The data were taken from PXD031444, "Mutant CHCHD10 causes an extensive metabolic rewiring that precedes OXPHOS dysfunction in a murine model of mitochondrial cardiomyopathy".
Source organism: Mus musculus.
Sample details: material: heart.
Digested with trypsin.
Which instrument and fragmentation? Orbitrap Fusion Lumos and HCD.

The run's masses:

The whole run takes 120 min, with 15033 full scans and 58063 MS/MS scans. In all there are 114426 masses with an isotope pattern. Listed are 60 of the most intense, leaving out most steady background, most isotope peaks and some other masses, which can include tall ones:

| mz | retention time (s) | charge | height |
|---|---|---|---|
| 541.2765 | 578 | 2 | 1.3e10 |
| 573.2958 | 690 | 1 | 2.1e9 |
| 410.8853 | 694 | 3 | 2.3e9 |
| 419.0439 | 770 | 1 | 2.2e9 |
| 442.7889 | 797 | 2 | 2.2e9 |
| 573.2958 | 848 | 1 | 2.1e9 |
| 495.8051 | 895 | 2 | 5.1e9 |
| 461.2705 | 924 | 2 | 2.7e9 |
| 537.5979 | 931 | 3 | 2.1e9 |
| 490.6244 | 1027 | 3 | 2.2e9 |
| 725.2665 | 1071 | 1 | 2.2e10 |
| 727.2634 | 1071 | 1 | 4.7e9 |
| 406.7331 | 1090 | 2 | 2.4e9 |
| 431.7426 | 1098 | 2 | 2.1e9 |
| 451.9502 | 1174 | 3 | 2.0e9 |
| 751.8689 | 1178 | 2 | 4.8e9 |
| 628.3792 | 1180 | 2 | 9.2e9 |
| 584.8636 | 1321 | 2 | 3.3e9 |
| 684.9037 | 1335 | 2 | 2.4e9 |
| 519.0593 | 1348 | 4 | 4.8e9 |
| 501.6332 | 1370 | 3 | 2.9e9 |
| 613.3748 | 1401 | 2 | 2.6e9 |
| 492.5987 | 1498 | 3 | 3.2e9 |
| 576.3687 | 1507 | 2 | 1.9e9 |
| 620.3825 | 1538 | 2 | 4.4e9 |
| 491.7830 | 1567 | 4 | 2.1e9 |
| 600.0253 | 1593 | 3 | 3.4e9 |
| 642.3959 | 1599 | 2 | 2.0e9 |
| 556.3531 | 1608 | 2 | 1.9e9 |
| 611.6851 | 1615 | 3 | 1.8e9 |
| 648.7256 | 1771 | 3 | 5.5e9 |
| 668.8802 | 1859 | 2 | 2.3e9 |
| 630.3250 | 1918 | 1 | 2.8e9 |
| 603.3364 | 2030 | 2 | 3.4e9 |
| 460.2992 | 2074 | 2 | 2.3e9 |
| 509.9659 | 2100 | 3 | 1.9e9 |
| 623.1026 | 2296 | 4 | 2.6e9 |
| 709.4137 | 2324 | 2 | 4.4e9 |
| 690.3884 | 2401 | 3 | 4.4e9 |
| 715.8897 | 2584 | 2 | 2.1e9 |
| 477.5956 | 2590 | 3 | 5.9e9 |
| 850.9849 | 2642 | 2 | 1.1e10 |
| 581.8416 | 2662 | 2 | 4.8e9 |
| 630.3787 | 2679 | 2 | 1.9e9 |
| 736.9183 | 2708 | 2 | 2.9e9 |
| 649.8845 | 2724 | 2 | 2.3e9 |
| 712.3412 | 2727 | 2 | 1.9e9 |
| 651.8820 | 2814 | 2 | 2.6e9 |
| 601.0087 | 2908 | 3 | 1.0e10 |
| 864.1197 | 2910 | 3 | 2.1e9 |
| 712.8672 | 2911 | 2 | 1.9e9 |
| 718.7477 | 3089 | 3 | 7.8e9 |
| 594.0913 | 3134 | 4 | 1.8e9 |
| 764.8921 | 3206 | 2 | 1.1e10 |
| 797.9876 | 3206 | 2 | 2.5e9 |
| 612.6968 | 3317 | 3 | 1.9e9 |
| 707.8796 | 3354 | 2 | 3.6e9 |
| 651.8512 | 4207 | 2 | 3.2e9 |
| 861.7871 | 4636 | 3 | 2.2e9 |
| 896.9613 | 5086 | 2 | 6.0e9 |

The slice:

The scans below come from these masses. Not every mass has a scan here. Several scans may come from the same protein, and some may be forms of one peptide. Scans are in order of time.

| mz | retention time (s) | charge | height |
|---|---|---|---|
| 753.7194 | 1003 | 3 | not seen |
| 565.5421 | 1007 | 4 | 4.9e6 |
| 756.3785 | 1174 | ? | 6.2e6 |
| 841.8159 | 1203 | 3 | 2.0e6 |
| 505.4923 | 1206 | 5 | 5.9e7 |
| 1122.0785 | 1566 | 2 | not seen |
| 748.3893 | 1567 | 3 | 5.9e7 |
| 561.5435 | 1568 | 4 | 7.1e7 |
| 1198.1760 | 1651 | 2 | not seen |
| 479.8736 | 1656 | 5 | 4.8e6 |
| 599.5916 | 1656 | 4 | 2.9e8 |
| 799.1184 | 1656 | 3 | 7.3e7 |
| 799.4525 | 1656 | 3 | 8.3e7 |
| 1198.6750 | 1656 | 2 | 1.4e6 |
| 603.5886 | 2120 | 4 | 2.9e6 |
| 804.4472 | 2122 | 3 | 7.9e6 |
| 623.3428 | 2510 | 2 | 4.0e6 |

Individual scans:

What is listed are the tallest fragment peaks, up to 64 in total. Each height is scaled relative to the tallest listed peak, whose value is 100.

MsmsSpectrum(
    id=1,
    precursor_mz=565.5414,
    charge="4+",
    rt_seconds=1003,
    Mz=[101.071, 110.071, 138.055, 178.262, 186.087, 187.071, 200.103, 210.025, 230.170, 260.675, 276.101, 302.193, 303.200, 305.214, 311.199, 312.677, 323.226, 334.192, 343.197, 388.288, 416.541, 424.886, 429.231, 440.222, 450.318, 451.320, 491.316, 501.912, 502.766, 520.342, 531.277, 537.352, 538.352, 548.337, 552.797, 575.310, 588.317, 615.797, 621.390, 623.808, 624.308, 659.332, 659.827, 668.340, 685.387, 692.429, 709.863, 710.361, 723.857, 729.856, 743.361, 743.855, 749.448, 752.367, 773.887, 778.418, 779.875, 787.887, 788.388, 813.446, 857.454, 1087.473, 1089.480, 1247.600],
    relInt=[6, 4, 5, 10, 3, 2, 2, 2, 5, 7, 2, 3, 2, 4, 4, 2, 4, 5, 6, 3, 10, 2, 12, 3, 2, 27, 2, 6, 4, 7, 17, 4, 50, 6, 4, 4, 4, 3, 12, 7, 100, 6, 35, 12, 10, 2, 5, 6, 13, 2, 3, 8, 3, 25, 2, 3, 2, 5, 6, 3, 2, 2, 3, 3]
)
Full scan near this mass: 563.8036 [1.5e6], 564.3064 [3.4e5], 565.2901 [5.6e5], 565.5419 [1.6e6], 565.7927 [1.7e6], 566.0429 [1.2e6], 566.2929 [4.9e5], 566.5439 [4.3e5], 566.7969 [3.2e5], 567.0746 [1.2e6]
Marked peaks:
m/z 451.320: y(1)
m/z 538.352: y(2)
m/z 685.387: y(3)
m/z 343.197: y(3)^2
m/z 813.446: y(5)
m/z 857.454: b(5)
m/z 429.231: b(5)^2
m/z 502.766: b(6)^2
m/z 531.277: b(7)^2
m/z 1247.600: b(9)
m/z 624.308: b(9)^2
m/z 416.541: b(9)^3
m/z 659.827: b(10)^2
m/z 440.222: b(10)^3
m/z 723.857: b(11)^2
m/z 752.367: b(12)^2
m/z 501.912: b(12)^3
m/z 787.887: b(13)^2
m/z 520.342: y(2)-18
m/z 260.675: y(2)-18^2
m/z 621.390: y(3)-64
m/z 311.199: y(3)-64^2
m/z 334.192: y(3)-18^2
m/z 692.429: y(4)-64
m/z 749.448: y(5)-64
m/z 615.797: b(9)-17^2
m/z 743.361: b(12)-18^2
m/z 743.855: b(12)-17^2
m/z 186.087: QG internal
m/z 187.071: AD internal
m/z 200.103: AQ internal
m/z 276.101: GAM(ox) internal
m/z 101.071: immonium Q
m/z 110.071: immonium H
m/z 305.214: intact tag
m/z 788.388: b(13)^2 13C
Call: (tmtpro)-RHSGDFGADAQGAM(ox)SK(tmtpro)
Conf.: 99%
From: Myoglobin (Mb, P04247)

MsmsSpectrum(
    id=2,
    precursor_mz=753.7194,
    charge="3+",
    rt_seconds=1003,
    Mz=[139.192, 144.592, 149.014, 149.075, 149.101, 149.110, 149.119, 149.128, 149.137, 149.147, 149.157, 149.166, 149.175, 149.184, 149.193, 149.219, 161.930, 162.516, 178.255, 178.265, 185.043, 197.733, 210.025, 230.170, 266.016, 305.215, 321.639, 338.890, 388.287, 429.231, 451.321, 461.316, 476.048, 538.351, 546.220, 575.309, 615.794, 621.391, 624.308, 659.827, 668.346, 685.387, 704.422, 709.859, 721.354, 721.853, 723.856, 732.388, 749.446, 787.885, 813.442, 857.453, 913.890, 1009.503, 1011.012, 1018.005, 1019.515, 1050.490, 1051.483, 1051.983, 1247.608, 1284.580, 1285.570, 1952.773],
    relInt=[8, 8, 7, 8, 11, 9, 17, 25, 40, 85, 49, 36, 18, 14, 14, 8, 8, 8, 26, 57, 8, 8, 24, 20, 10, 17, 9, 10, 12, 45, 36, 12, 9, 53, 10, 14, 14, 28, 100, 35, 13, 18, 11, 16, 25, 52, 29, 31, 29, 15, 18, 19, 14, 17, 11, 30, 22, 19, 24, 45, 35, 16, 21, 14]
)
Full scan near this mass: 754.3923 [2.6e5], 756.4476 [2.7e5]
The same neutral mass as scan 1, at another charge and at about the same time. Shared peaks include that scan's b(9)^2, b(10)^2, b(11)^2, b(13)^2, y(1), y(2), y(3) and y(5).
Marked peaks:
m/z 451.321: y(1)
m/z 538.351: y(2)
m/z 685.387: y(3)
m/z 813.442: y(5)
m/z 461.316: b(1)
m/z 857.453: b(5)
m/z 429.231: b(5)^2
m/z 1247.608: b(9)
m/z 624.308: b(9)^2
m/z 659.827: b(10)^2
m/z 723.856: b(11)^2
m/z 787.885: b(13)^2
m/z 621.391: y(3)-64
m/z 749.446: y(5)-64
m/z 615.794: b(9)-17^2
m/z 732.388: parent-64^3
m/z 305.215: intact tag
Call: (tmtpro)-RHSGDFGADAQGAM(ox)SK(tmtpro)
Conf.: 98%
From: Myoglobin (Mb, P04247)

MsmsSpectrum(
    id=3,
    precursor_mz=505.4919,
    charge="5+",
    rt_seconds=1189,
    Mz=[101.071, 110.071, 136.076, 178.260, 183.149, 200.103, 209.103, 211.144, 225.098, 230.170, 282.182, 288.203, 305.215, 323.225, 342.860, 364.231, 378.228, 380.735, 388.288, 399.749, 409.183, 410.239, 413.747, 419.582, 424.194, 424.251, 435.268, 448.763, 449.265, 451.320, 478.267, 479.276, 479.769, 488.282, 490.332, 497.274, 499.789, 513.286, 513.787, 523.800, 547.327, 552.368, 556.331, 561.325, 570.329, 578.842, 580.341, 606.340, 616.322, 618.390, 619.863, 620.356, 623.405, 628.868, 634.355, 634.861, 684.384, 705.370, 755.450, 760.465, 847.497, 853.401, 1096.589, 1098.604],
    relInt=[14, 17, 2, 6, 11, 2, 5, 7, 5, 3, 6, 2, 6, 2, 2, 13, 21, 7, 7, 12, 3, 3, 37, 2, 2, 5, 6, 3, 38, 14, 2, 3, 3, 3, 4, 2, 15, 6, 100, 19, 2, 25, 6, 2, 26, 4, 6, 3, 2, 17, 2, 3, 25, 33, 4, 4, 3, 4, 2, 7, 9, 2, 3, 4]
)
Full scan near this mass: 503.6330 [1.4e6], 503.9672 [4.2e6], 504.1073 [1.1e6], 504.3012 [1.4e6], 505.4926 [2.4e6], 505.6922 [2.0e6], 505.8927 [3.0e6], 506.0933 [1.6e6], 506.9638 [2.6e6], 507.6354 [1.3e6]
Marked peaks:
m/z 451.320: y(1)
m/z 552.368: y(2)
m/z 623.405: y(3)
m/z 760.465: y(4)
m/z 380.735: y(4)^2
m/z 847.497: y(5)
m/z 424.251: y(5)^2
m/z 488.282: y(6)^2
m/z 523.800: y(7)^2
m/z 580.341: y(8)^2
m/z 628.868: y(9)^2
m/z 419.582: y(9)^3
m/z 490.332: b(2)
m/z 618.390: b(3)
m/z 755.450: b(4)
m/z 378.228: b(4)^2
m/z 413.747: b(5)^2
m/z 449.265: b(6)^2
m/z 513.787: b(7)^2
m/z 342.860: b(7)^3
m/z 570.329: b(8)^2
m/z 634.355: b(9)^2
m/z 479.276: y(6)-18^2
m/z 479.769: y(6)-17^2
m/z 619.863: y(9)-18^2
m/z 620.356: y(9)-17^2
m/z 684.384: y(10)-17^2
m/z 561.325: b(8)-18^2
m/z 183.149: PL-28 internal
m/z 200.103: AQ internal
m/z 209.103: HA internal
m/z 211.144: PL internal
m/z 225.098: SH internal
m/z 282.182: PLA internal
m/z 409.183: HAAE internal
m/z 410.239: QPLA internal
m/z 424.194: AQSH internal
m/z 497.274: PLAQS internal
m/z 101.071: immonium Q
m/z 110.071: immonium H
m/z 305.215: intact tag
m/z 634.861: b(9)^2 13C
Call: (tmtpro)-KGQHAAEIQPLAQSHATK(tmtpro)
Conf.: 50%
Could also be: K(tmtpro)GQHAAEIQPLAQSHATK(tmtpro) - 45%
From: Myoglobin (Mb, P04247)

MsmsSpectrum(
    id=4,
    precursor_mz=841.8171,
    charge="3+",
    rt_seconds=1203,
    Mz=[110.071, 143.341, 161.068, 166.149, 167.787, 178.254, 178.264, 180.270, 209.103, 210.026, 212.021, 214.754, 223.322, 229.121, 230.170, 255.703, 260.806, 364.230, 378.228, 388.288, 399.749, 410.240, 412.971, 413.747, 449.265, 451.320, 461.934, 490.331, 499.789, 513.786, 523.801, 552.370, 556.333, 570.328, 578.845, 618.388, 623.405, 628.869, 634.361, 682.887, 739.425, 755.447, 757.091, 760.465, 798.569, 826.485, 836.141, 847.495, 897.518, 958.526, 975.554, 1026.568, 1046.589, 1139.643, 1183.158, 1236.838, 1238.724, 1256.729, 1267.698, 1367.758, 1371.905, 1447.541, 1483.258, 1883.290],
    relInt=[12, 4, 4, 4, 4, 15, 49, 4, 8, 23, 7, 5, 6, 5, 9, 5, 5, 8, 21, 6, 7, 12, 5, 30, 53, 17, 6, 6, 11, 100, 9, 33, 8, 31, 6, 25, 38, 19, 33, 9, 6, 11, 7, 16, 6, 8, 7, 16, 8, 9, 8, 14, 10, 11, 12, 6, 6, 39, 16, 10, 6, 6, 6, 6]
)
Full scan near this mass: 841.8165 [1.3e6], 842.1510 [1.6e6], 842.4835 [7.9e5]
Marked peaks:
m/z 451.320: y(1)
m/z 552.370: y(2)
m/z 623.405: y(3)
m/z 760.465: y(4)
m/z 847.495: y(5)
m/z 975.554: y(6)
m/z 1046.589: y(7)
m/z 523.801: y(7)^2
m/z 1256.729: y(9)
m/z 628.869: y(9)^2
m/z 490.331: b(2)
m/z 618.388: b(3)
m/z 755.447: b(4)
m/z 378.228: b(4)^2
m/z 826.485: b(5)
m/z 413.747: b(5)^2
m/z 897.518: b(6)
m/z 449.265: b(6)^2
m/z 1026.568: b(7)
m/z 513.786: b(7)^2
m/z 1139.643: b(8)
m/z 570.328: b(8)^2
m/z 1267.698: b(9)
m/z 634.361: b(9)^2
m/z 682.887: b(10)^2
m/z 739.425: b(11)^2
m/z 958.526: y(6)-17
m/z 1238.724: y(9)-18
m/z 1367.758: y(10)-17
m/z 836.141: parent-17^3
m/z 209.103: HA internal
m/z 410.240: QPLA internal
m/z 110.071: immonium H
Call: K(tmtpro)GQHAAEIQPLAQSHATK(tmtpro)
Conf.: 60%
Could also be: (tmtpro)-KGQHAAEIQPLAQSHATK(tmtpro) - 40%
From: Myoglobin (Mb, P04247)

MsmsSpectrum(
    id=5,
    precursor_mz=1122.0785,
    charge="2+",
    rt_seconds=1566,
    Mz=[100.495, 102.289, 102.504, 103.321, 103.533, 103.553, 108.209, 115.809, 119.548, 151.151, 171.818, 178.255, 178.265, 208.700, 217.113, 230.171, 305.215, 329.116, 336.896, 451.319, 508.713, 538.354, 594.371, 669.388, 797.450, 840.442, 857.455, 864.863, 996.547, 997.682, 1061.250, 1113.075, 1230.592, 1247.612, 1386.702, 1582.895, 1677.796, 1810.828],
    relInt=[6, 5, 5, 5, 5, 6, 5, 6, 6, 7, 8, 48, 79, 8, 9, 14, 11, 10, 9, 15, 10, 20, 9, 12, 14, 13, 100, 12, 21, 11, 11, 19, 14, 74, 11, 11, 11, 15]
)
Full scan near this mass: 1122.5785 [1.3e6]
Relative to scan 2, this peptide measures about 15.99 Da lighter. Shared peaks include that scan's b(5), b(9), y(1) and y(2). Moved by the same mass: that scan's y(3) to 669.388, y(5) to 797.450.
Marked peaks:
m/z 451.319: y(1)
m/z 538.354: y(2)
m/z 669.388: y(3)
m/z 797.450: y(5)
m/z 996.547: y(7)
m/z 1386.702: y(11)
m/z 857.455: b(5)
m/z 1247.612: b(9)
m/z 1230.592: b(9)-17
m/z 1113.075: parent-18^2
m/z 305.215: intact tag
Call: (tmtpro)-RHSGDFGADAQGAMSK(tmtpro)
Conf.: 90%
From: Myoglobin (Mb, P04247)

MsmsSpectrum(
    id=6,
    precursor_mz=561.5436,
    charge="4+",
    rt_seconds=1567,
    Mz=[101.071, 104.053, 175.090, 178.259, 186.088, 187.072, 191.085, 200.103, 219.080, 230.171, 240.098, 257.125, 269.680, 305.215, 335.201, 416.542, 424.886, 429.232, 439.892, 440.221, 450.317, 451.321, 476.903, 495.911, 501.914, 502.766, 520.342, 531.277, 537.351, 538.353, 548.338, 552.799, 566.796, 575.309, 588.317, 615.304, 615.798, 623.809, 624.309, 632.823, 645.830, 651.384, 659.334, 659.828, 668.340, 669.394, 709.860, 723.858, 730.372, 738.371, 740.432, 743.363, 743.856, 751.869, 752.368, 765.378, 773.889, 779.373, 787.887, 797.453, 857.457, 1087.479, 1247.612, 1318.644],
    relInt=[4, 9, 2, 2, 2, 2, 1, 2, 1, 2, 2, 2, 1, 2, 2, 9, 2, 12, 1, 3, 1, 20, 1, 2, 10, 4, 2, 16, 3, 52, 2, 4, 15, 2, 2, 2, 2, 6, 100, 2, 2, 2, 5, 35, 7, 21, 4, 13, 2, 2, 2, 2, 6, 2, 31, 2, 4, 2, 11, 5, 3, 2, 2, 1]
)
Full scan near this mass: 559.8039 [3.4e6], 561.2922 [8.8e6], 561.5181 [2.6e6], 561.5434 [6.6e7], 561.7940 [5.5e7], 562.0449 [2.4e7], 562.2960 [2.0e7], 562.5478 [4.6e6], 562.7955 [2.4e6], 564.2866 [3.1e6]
The same neutral mass as scan 5, at another charge and at about the same time. The peaks in common include scan 5's b(5), b(9), y(1), y(2), y(3) and y(5).
Marked peaks:
m/z 451.321: y(1)
m/z 538.353: y(2)
m/z 269.680: y(2)^2
m/z 669.394: y(3)
m/z 335.201: y(3)^2
m/z 740.432: y(4)
m/z 797.453: y(5)
m/z 857.457: b(5)
m/z 429.232: b(5)^2
m/z 502.766: b(6)^2
m/z 531.277: b(7)^2
m/z 566.796: b(8)^2
m/z 1247.612: b(9)
m/z 624.309: b(9)^2
m/z 416.542: b(9)^3
m/z 1318.644: b(10)
m/z 659.828: b(10)^2
m/z 440.221: b(10)^3
m/z 723.858: b(11)^2
m/z 752.368: b(12)^2
m/z 501.914: b(12)^3
m/z 787.887: b(13)^2
m/z 520.342: y(2)-18
m/z 651.384: y(3)-18
m/z 615.304: b(9)-18^2
m/z 615.798: b(9)-17^2
m/z 743.363: b(12)-18^2
m/z 743.856: b(12)-17^2
m/z 779.373: b(13)-17^2
m/z 186.088: QG internal
m/z 187.072: AD internal
m/z 191.085: MS-28 internal
m/z 200.103: AQ internal
m/z 219.080: MS internal
m/z 257.125: AQG internal
m/z 101.071: immonium Q
m/z 104.053: immonium M
m/z 305.215: intact tag
Call: (tmtpro)-RHSGDFGADAQGAMSK(tmtpro)
Conf.: 99%
From: Myoglobin (Mb, P04247)

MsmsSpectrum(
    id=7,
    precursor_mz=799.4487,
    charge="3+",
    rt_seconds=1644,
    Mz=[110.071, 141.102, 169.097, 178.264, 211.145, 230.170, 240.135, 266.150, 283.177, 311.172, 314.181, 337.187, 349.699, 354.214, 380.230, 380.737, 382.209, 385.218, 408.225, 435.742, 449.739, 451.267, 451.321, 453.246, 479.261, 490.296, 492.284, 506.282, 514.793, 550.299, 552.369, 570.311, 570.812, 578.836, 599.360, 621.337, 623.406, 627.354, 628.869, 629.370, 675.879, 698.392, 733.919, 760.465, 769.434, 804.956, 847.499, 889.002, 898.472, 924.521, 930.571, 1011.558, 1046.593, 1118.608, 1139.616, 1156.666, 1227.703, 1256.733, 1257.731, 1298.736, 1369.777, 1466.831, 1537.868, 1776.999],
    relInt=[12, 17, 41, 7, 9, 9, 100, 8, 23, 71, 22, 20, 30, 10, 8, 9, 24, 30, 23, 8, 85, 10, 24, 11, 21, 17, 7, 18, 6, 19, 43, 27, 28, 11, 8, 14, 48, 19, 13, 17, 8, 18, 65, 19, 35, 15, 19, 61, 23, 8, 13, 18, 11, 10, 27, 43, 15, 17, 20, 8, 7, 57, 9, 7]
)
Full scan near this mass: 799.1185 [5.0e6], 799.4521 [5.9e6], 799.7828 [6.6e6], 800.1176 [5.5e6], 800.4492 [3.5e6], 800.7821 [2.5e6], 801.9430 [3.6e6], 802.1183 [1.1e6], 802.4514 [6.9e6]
Marked peaks:
m/z 451.321: y(1)
m/z 552.369: y(2)
m/z 623.406: y(3)
m/z 760.465: y(4)
m/z 380.737: y(4)^2
m/z 847.499: y(5)
m/z 1046.593: y(7)
m/z 1256.733: y(9)
m/z 628.869: y(9)^2
m/z 490.296: b(2)
m/z 627.354: b(3)
m/z 314.181: b(3)^2
m/z 698.392: b(4)
m/z 349.699: b(4)^2
m/z 769.434: b(5)
m/z 385.218: b(5)^2
m/z 898.472: b(6)
m/z 449.739: b(6)^2
m/z 1011.558: b(7)
m/z 506.282: b(7)^2
m/z 1139.616: b(8)
m/z 570.311: b(8)^2
m/z 514.793: y(7)-18^2
m/z 804.956: y(12)-18^2
m/z 599.360: a(3)
m/z 211.145: PL internal
m/z 110.071: immonium H
m/z 570.812: b(8)^2 13C
m/z 629.370: y(9)^2 13C
m/z 1257.731: y(9) 13C
Call: (tmtpro)-GQHAAEIQPLAQSHATK(tmtpro) via the M+1 peak
Conf.: 90%
From: Myoglobin (Mb, P04247)

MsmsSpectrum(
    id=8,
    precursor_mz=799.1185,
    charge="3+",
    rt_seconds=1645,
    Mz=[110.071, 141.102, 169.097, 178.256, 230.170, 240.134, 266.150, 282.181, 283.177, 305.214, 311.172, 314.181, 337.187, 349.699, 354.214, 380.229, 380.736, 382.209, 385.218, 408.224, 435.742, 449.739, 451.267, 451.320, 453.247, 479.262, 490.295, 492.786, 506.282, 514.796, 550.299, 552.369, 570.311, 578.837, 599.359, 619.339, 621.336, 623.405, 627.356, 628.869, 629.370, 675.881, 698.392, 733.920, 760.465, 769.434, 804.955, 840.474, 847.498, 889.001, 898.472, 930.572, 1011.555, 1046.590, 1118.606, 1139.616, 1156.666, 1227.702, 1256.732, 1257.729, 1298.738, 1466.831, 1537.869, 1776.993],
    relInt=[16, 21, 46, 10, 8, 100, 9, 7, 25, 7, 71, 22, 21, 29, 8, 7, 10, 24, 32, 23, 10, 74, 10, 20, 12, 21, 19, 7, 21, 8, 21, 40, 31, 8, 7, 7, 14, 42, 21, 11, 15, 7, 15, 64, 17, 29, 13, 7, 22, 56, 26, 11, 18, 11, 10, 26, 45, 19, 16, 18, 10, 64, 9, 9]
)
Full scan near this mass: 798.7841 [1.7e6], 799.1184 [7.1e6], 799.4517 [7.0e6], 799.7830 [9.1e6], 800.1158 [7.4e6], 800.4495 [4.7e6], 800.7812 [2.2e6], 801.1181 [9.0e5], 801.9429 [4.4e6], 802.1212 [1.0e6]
Marked peaks:
m/z 451.320: y(1)
m/z 552.369: y(2)
m/z 623.405: y(3)
m/z 760.465: y(4)
m/z 380.736: y(4)^2
m/z 847.498: y(5)
m/z 1046.590: y(7)
m/z 1256.732: y(9)
m/z 628.869: y(9)^2
m/z 490.295: b(2)
m/z 627.356: b(3)
m/z 314.181: b(3)^2
m/z 698.392: b(4)
m/z 349.699: b(4)^2
m/z 769.434: b(5)
m/z 385.218: b(5)^2
m/z 898.472: b(6)
m/z 449.739: b(6)^2
m/z 1011.555: b(7)
m/z 506.282: b(7)^2
m/z 1139.616: b(8)
m/z 570.311: b(8)^2
m/z 514.796: y(7)-18^2
m/z 804.955: y(12)-18^2
m/z 840.474: y(13)-18^2
m/z 599.359: a(3)
m/z 282.181: PLA internal
m/z 110.071: immonium H
m/z 305.214: intact tag
m/z 629.370: y(9)^2 13C
m/z 1257.729: y(9) 13C
Call: (tmtpro)-GQHAAEIQPLAQSHATK(tmtpro)
Conf.: 99%
From: Myoglobin (Mb, P04247)

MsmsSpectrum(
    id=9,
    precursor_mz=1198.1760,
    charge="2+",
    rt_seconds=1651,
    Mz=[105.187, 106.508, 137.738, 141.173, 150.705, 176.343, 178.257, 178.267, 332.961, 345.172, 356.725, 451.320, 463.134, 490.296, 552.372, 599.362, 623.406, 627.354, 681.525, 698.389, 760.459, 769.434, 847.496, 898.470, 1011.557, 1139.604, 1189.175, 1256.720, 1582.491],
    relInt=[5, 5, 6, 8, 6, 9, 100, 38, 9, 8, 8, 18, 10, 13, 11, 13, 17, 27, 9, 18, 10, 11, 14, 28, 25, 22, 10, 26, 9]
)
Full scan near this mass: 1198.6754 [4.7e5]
Same neutral mass as scan 8, at another charge and at about the same time. Shared peaks include that scan's b(7), b(8), y(1), y(2), y(3), y(4), y(5) and y(9).
Marked peaks:
m/z 451.320: y(1)
m/z 552.372: y(2)
m/z 623.406: y(3)
m/z 760.459: y(4)
m/z 847.496: y(5)
m/z 1256.720: y(9)
m/z 490.296: b(2)
m/z 627.354: b(3)
m/z 698.389: b(4)
m/z 769.434: b(5)
m/z 898.470: b(6)
m/z 1011.557: b(7)
m/z 1139.604: b(8)
m/z 599.362: a(3)
m/z 1189.175: parent-18^2
Call: (tmtpro)-GQHAAEIQPLAQSHATK(tmtpro)
Conf.: 99%
From: Myoglobin (Mb, P04247)

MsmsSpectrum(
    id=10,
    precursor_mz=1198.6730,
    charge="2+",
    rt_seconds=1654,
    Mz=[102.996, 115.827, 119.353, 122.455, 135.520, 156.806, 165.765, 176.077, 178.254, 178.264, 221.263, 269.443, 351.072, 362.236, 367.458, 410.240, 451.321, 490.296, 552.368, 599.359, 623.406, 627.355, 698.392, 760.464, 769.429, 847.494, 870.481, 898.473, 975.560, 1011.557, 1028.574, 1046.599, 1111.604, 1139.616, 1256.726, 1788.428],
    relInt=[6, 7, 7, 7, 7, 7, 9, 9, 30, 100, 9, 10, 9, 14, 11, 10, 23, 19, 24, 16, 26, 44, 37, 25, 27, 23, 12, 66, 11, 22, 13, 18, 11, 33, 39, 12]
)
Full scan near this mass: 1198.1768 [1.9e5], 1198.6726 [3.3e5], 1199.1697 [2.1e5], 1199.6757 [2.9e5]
Marked peaks:
m/z 451.321: y(1)
m/z 552.368: y(2)
m/z 623.406: y(3)
m/z 760.464: y(4)
m/z 847.494: y(5)
m/z 975.560: y(6)
m/z 1046.599: y(7)
m/z 1256.726: y(9)
m/z 362.236: b(1)
m/z 490.296: b(2)
m/z 627.355: b(3)
m/z 698.392: b(4)
m/z 769.429: b(5)
m/z 898.473: b(6)
m/z 1011.557: b(7)
m/z 1139.616: b(8)
m/z 1028.574: y(7)-18
m/z 599.359: a(3)
m/z 870.481: a(6)
m/z 410.240: QPLA internal
Call: (tmtpro)-GQHAAEIQPLAQSHATK(tmtpro) via the M+1 peak
Conf.: 99%
From: Myoglobin (Mb, P04247)

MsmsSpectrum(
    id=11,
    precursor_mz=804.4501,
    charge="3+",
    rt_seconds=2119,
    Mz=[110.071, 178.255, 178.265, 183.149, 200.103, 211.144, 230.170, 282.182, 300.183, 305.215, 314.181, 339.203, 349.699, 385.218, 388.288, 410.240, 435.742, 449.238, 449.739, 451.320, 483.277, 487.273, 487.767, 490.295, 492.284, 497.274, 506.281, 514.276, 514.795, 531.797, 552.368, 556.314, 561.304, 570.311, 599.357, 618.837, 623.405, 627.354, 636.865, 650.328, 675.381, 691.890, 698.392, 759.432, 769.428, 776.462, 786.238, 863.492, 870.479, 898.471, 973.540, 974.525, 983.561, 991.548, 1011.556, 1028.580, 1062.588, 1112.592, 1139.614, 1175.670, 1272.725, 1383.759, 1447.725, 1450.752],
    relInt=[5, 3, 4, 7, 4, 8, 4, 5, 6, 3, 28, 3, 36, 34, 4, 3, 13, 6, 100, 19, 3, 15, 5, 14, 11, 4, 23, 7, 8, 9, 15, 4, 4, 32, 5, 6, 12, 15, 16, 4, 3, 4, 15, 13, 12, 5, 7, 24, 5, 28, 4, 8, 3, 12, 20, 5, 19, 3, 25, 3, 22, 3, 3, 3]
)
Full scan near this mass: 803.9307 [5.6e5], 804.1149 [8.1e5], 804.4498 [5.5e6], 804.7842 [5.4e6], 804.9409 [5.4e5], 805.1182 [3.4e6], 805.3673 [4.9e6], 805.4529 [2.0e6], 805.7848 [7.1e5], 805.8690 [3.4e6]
Relative to scan 9, the neutral mass is about 15.99 Da heavier. Shared peaks include scan 9's b(4), b(5), b(6), b(7), b(8), y(1), y(2) and y(3). Shifted by that mass: scan 9's y(4) to 776.462, y(5) to 863.492, y(9) to 1272.725.
Marked peaks:
m/z 451.320: y(1)
m/z 552.368: y(2)
m/z 623.405: y(3)
m/z 776.462: y(4)
m/z 863.492: y(5)
m/z 991.548: y(6)
m/z 1062.588: y(7)
m/z 531.797: y(7)^2
m/z 1175.670: y(8)
m/z 1272.725: y(9)
m/z 636.865: y(9)^2
m/z 490.295: b(2)
m/z 627.354: b(3)
m/z 314.181: b(3)^2
m/z 698.392: b(4)
m/z 349.699: b(4)^2
m/z 769.428: b(5)
m/z 385.218: b(5)^2
m/z 898.471: b(6)
m/z 449.739: b(6)^2
m/z 1011.556: b(7)
m/z 506.281: b(7)^2
m/z 1139.614: b(8)
m/z 570.311: b(8)^2
m/z 618.837: b(9)^2
m/z 675.381: b(10)^2
m/z 759.432: y(4)-17
m/z 973.540: y(6)-18
m/z 974.525: y(6)-17
m/z 487.273: y(6)-18^2
m/z 487.767: y(6)-17^2
m/z 1383.759: y(10)-17
m/z 691.890: y(10)-18^2
m/z 497.274: b(7)-18^2
m/z 561.304: b(8)-18^2
m/z 599.357: a(3)
m/z 870.479: a(6)
m/z 983.561: a(7)
m/z 183.149: PL-28 internal
m/z 200.103: AQ internal
m/z 211.144: PL internal
m/z 282.182: PLA internal
m/z 339.203: IQP internal
m/z 410.240: QPLA internal
m/z 650.328: PLAQSH(ox) internal
m/z 110.071: immonium H
m/z 305.215: intact tag
Call: (tmtpro)-GQHAAEIQPLAQSH(ox)ATK(tmtpro)
Conf.: 90%
From: Myoglobin (Mb, P04247)

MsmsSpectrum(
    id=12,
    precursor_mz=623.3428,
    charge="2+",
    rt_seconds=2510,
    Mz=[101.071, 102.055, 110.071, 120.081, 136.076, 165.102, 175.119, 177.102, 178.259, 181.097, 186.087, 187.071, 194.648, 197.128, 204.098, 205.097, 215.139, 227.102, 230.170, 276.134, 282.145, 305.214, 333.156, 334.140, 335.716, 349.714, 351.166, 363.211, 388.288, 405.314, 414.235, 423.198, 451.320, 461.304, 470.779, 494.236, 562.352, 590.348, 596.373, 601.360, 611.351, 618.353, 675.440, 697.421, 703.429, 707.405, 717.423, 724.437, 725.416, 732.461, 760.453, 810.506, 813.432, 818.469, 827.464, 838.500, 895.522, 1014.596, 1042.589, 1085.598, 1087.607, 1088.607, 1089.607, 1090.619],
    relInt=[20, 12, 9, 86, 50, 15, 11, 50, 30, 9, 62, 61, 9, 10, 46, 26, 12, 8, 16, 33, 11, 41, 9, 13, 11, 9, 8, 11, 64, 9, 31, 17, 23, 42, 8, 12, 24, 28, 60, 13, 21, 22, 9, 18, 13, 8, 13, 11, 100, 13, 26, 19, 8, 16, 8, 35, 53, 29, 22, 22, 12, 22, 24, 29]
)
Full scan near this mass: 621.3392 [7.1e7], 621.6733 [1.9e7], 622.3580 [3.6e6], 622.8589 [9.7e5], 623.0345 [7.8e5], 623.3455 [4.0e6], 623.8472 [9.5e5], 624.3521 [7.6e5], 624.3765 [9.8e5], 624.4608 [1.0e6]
Marked peaks:
m/z 204.098: y(2)
m/z 351.166: y(3)
m/z 596.373: b(2)
m/z 725.416: b(3)
m/z 838.500: b(4)
m/z 895.522: b(5)
m/z 1042.589: b(6)
m/z 186.087: y(2)-18
m/z 187.071: y(2)-17
m/z 333.156: y(3)-18
m/z 334.140: y(3)-17
m/z 707.405: b(3)-18
m/z 697.421: a(3)
m/z 810.506: a(4)
m/z 1014.596: a(6)
m/z 675.440: K(tmtpro)EL internal
m/z 732.461: K(tmtpro)ELG internal
m/z 101.071: immonium Q
m/z 102.055: immonium E
m/z 120.081: immonium F
m/z 136.076: immonium Y
m/z 305.214: intact tag
Call: YK(tmtpro)ELGFQG
Conf.: 99%
From: Myoglobin (Mb, P04247)

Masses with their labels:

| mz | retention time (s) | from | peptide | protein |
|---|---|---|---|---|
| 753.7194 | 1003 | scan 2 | (tmtpro)-RHSGDFGADAQGAM(ox)SK(tmtpro) | Mb |
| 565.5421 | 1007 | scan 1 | (tmtpro)-RHSGDFGADAQGAM(ox)SK(tmtpro) | Mb |
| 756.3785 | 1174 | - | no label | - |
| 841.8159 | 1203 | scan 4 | K(tmtpro)GQHAAEIQPLAQSHATK(tmtpro) (site uncertain) | Mb |
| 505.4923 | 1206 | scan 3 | (tmtpro)-KGQHAAEIQPLAQSHATK(tmtpro) (site uncertain) | Mb |
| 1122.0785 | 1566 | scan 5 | (tmtpro)-RHSGDFGADAQGAMSK(tmtpro) | Mb |
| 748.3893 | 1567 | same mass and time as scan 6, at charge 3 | (tmtpro)-RHSGDFGADAQGAMSK(tmtpro) | Mb |
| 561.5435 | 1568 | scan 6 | (tmtpro)-RHSGDFGADAQGAMSK(tmtpro) | Mb |
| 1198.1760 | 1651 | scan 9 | (tmtpro)-GQHAAEIQPLAQSHATK(tmtpro) | Mb |
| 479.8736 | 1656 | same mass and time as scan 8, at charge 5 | (tmtpro)-GQHAAEIQPLAQSHATK(tmtpro) | Mb |
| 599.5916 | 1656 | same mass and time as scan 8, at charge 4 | (tmtpro)-GQHAAEIQPLAQSHATK(tmtpro) | Mb |
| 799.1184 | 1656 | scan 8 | (tmtpro)-GQHAAEIQPLAQSHATK(tmtpro) | Mb |
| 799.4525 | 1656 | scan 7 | (tmtpro)-GQHAAEIQPLAQSHATK(tmtpro) via the M+1 peak | Mb |
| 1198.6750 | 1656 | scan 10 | (tmtpro)-GQHAAEIQPLAQSHATK(tmtpro) via the M+1 peak | Mb |
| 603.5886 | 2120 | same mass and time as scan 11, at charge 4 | (tmtpro)-GQHAAEIQPLAQSH(ox)ATK(tmtpro) | Mb |
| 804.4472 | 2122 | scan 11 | (tmtpro)-GQHAAEIQPLAQSH(ox)ATK(tmtpro) | Mb |
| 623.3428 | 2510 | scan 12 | YK(tmtpro)ELGFQG | Mb |

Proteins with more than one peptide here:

- Scans 1, 2, 3, 4, 5, 6, 7, 8, 9, 10, 11 and 12: 4 peptides of Myoglobin (Mb, P04247). These scans cover residues 80-97, 119-134 and 147-154 of its 154 residues.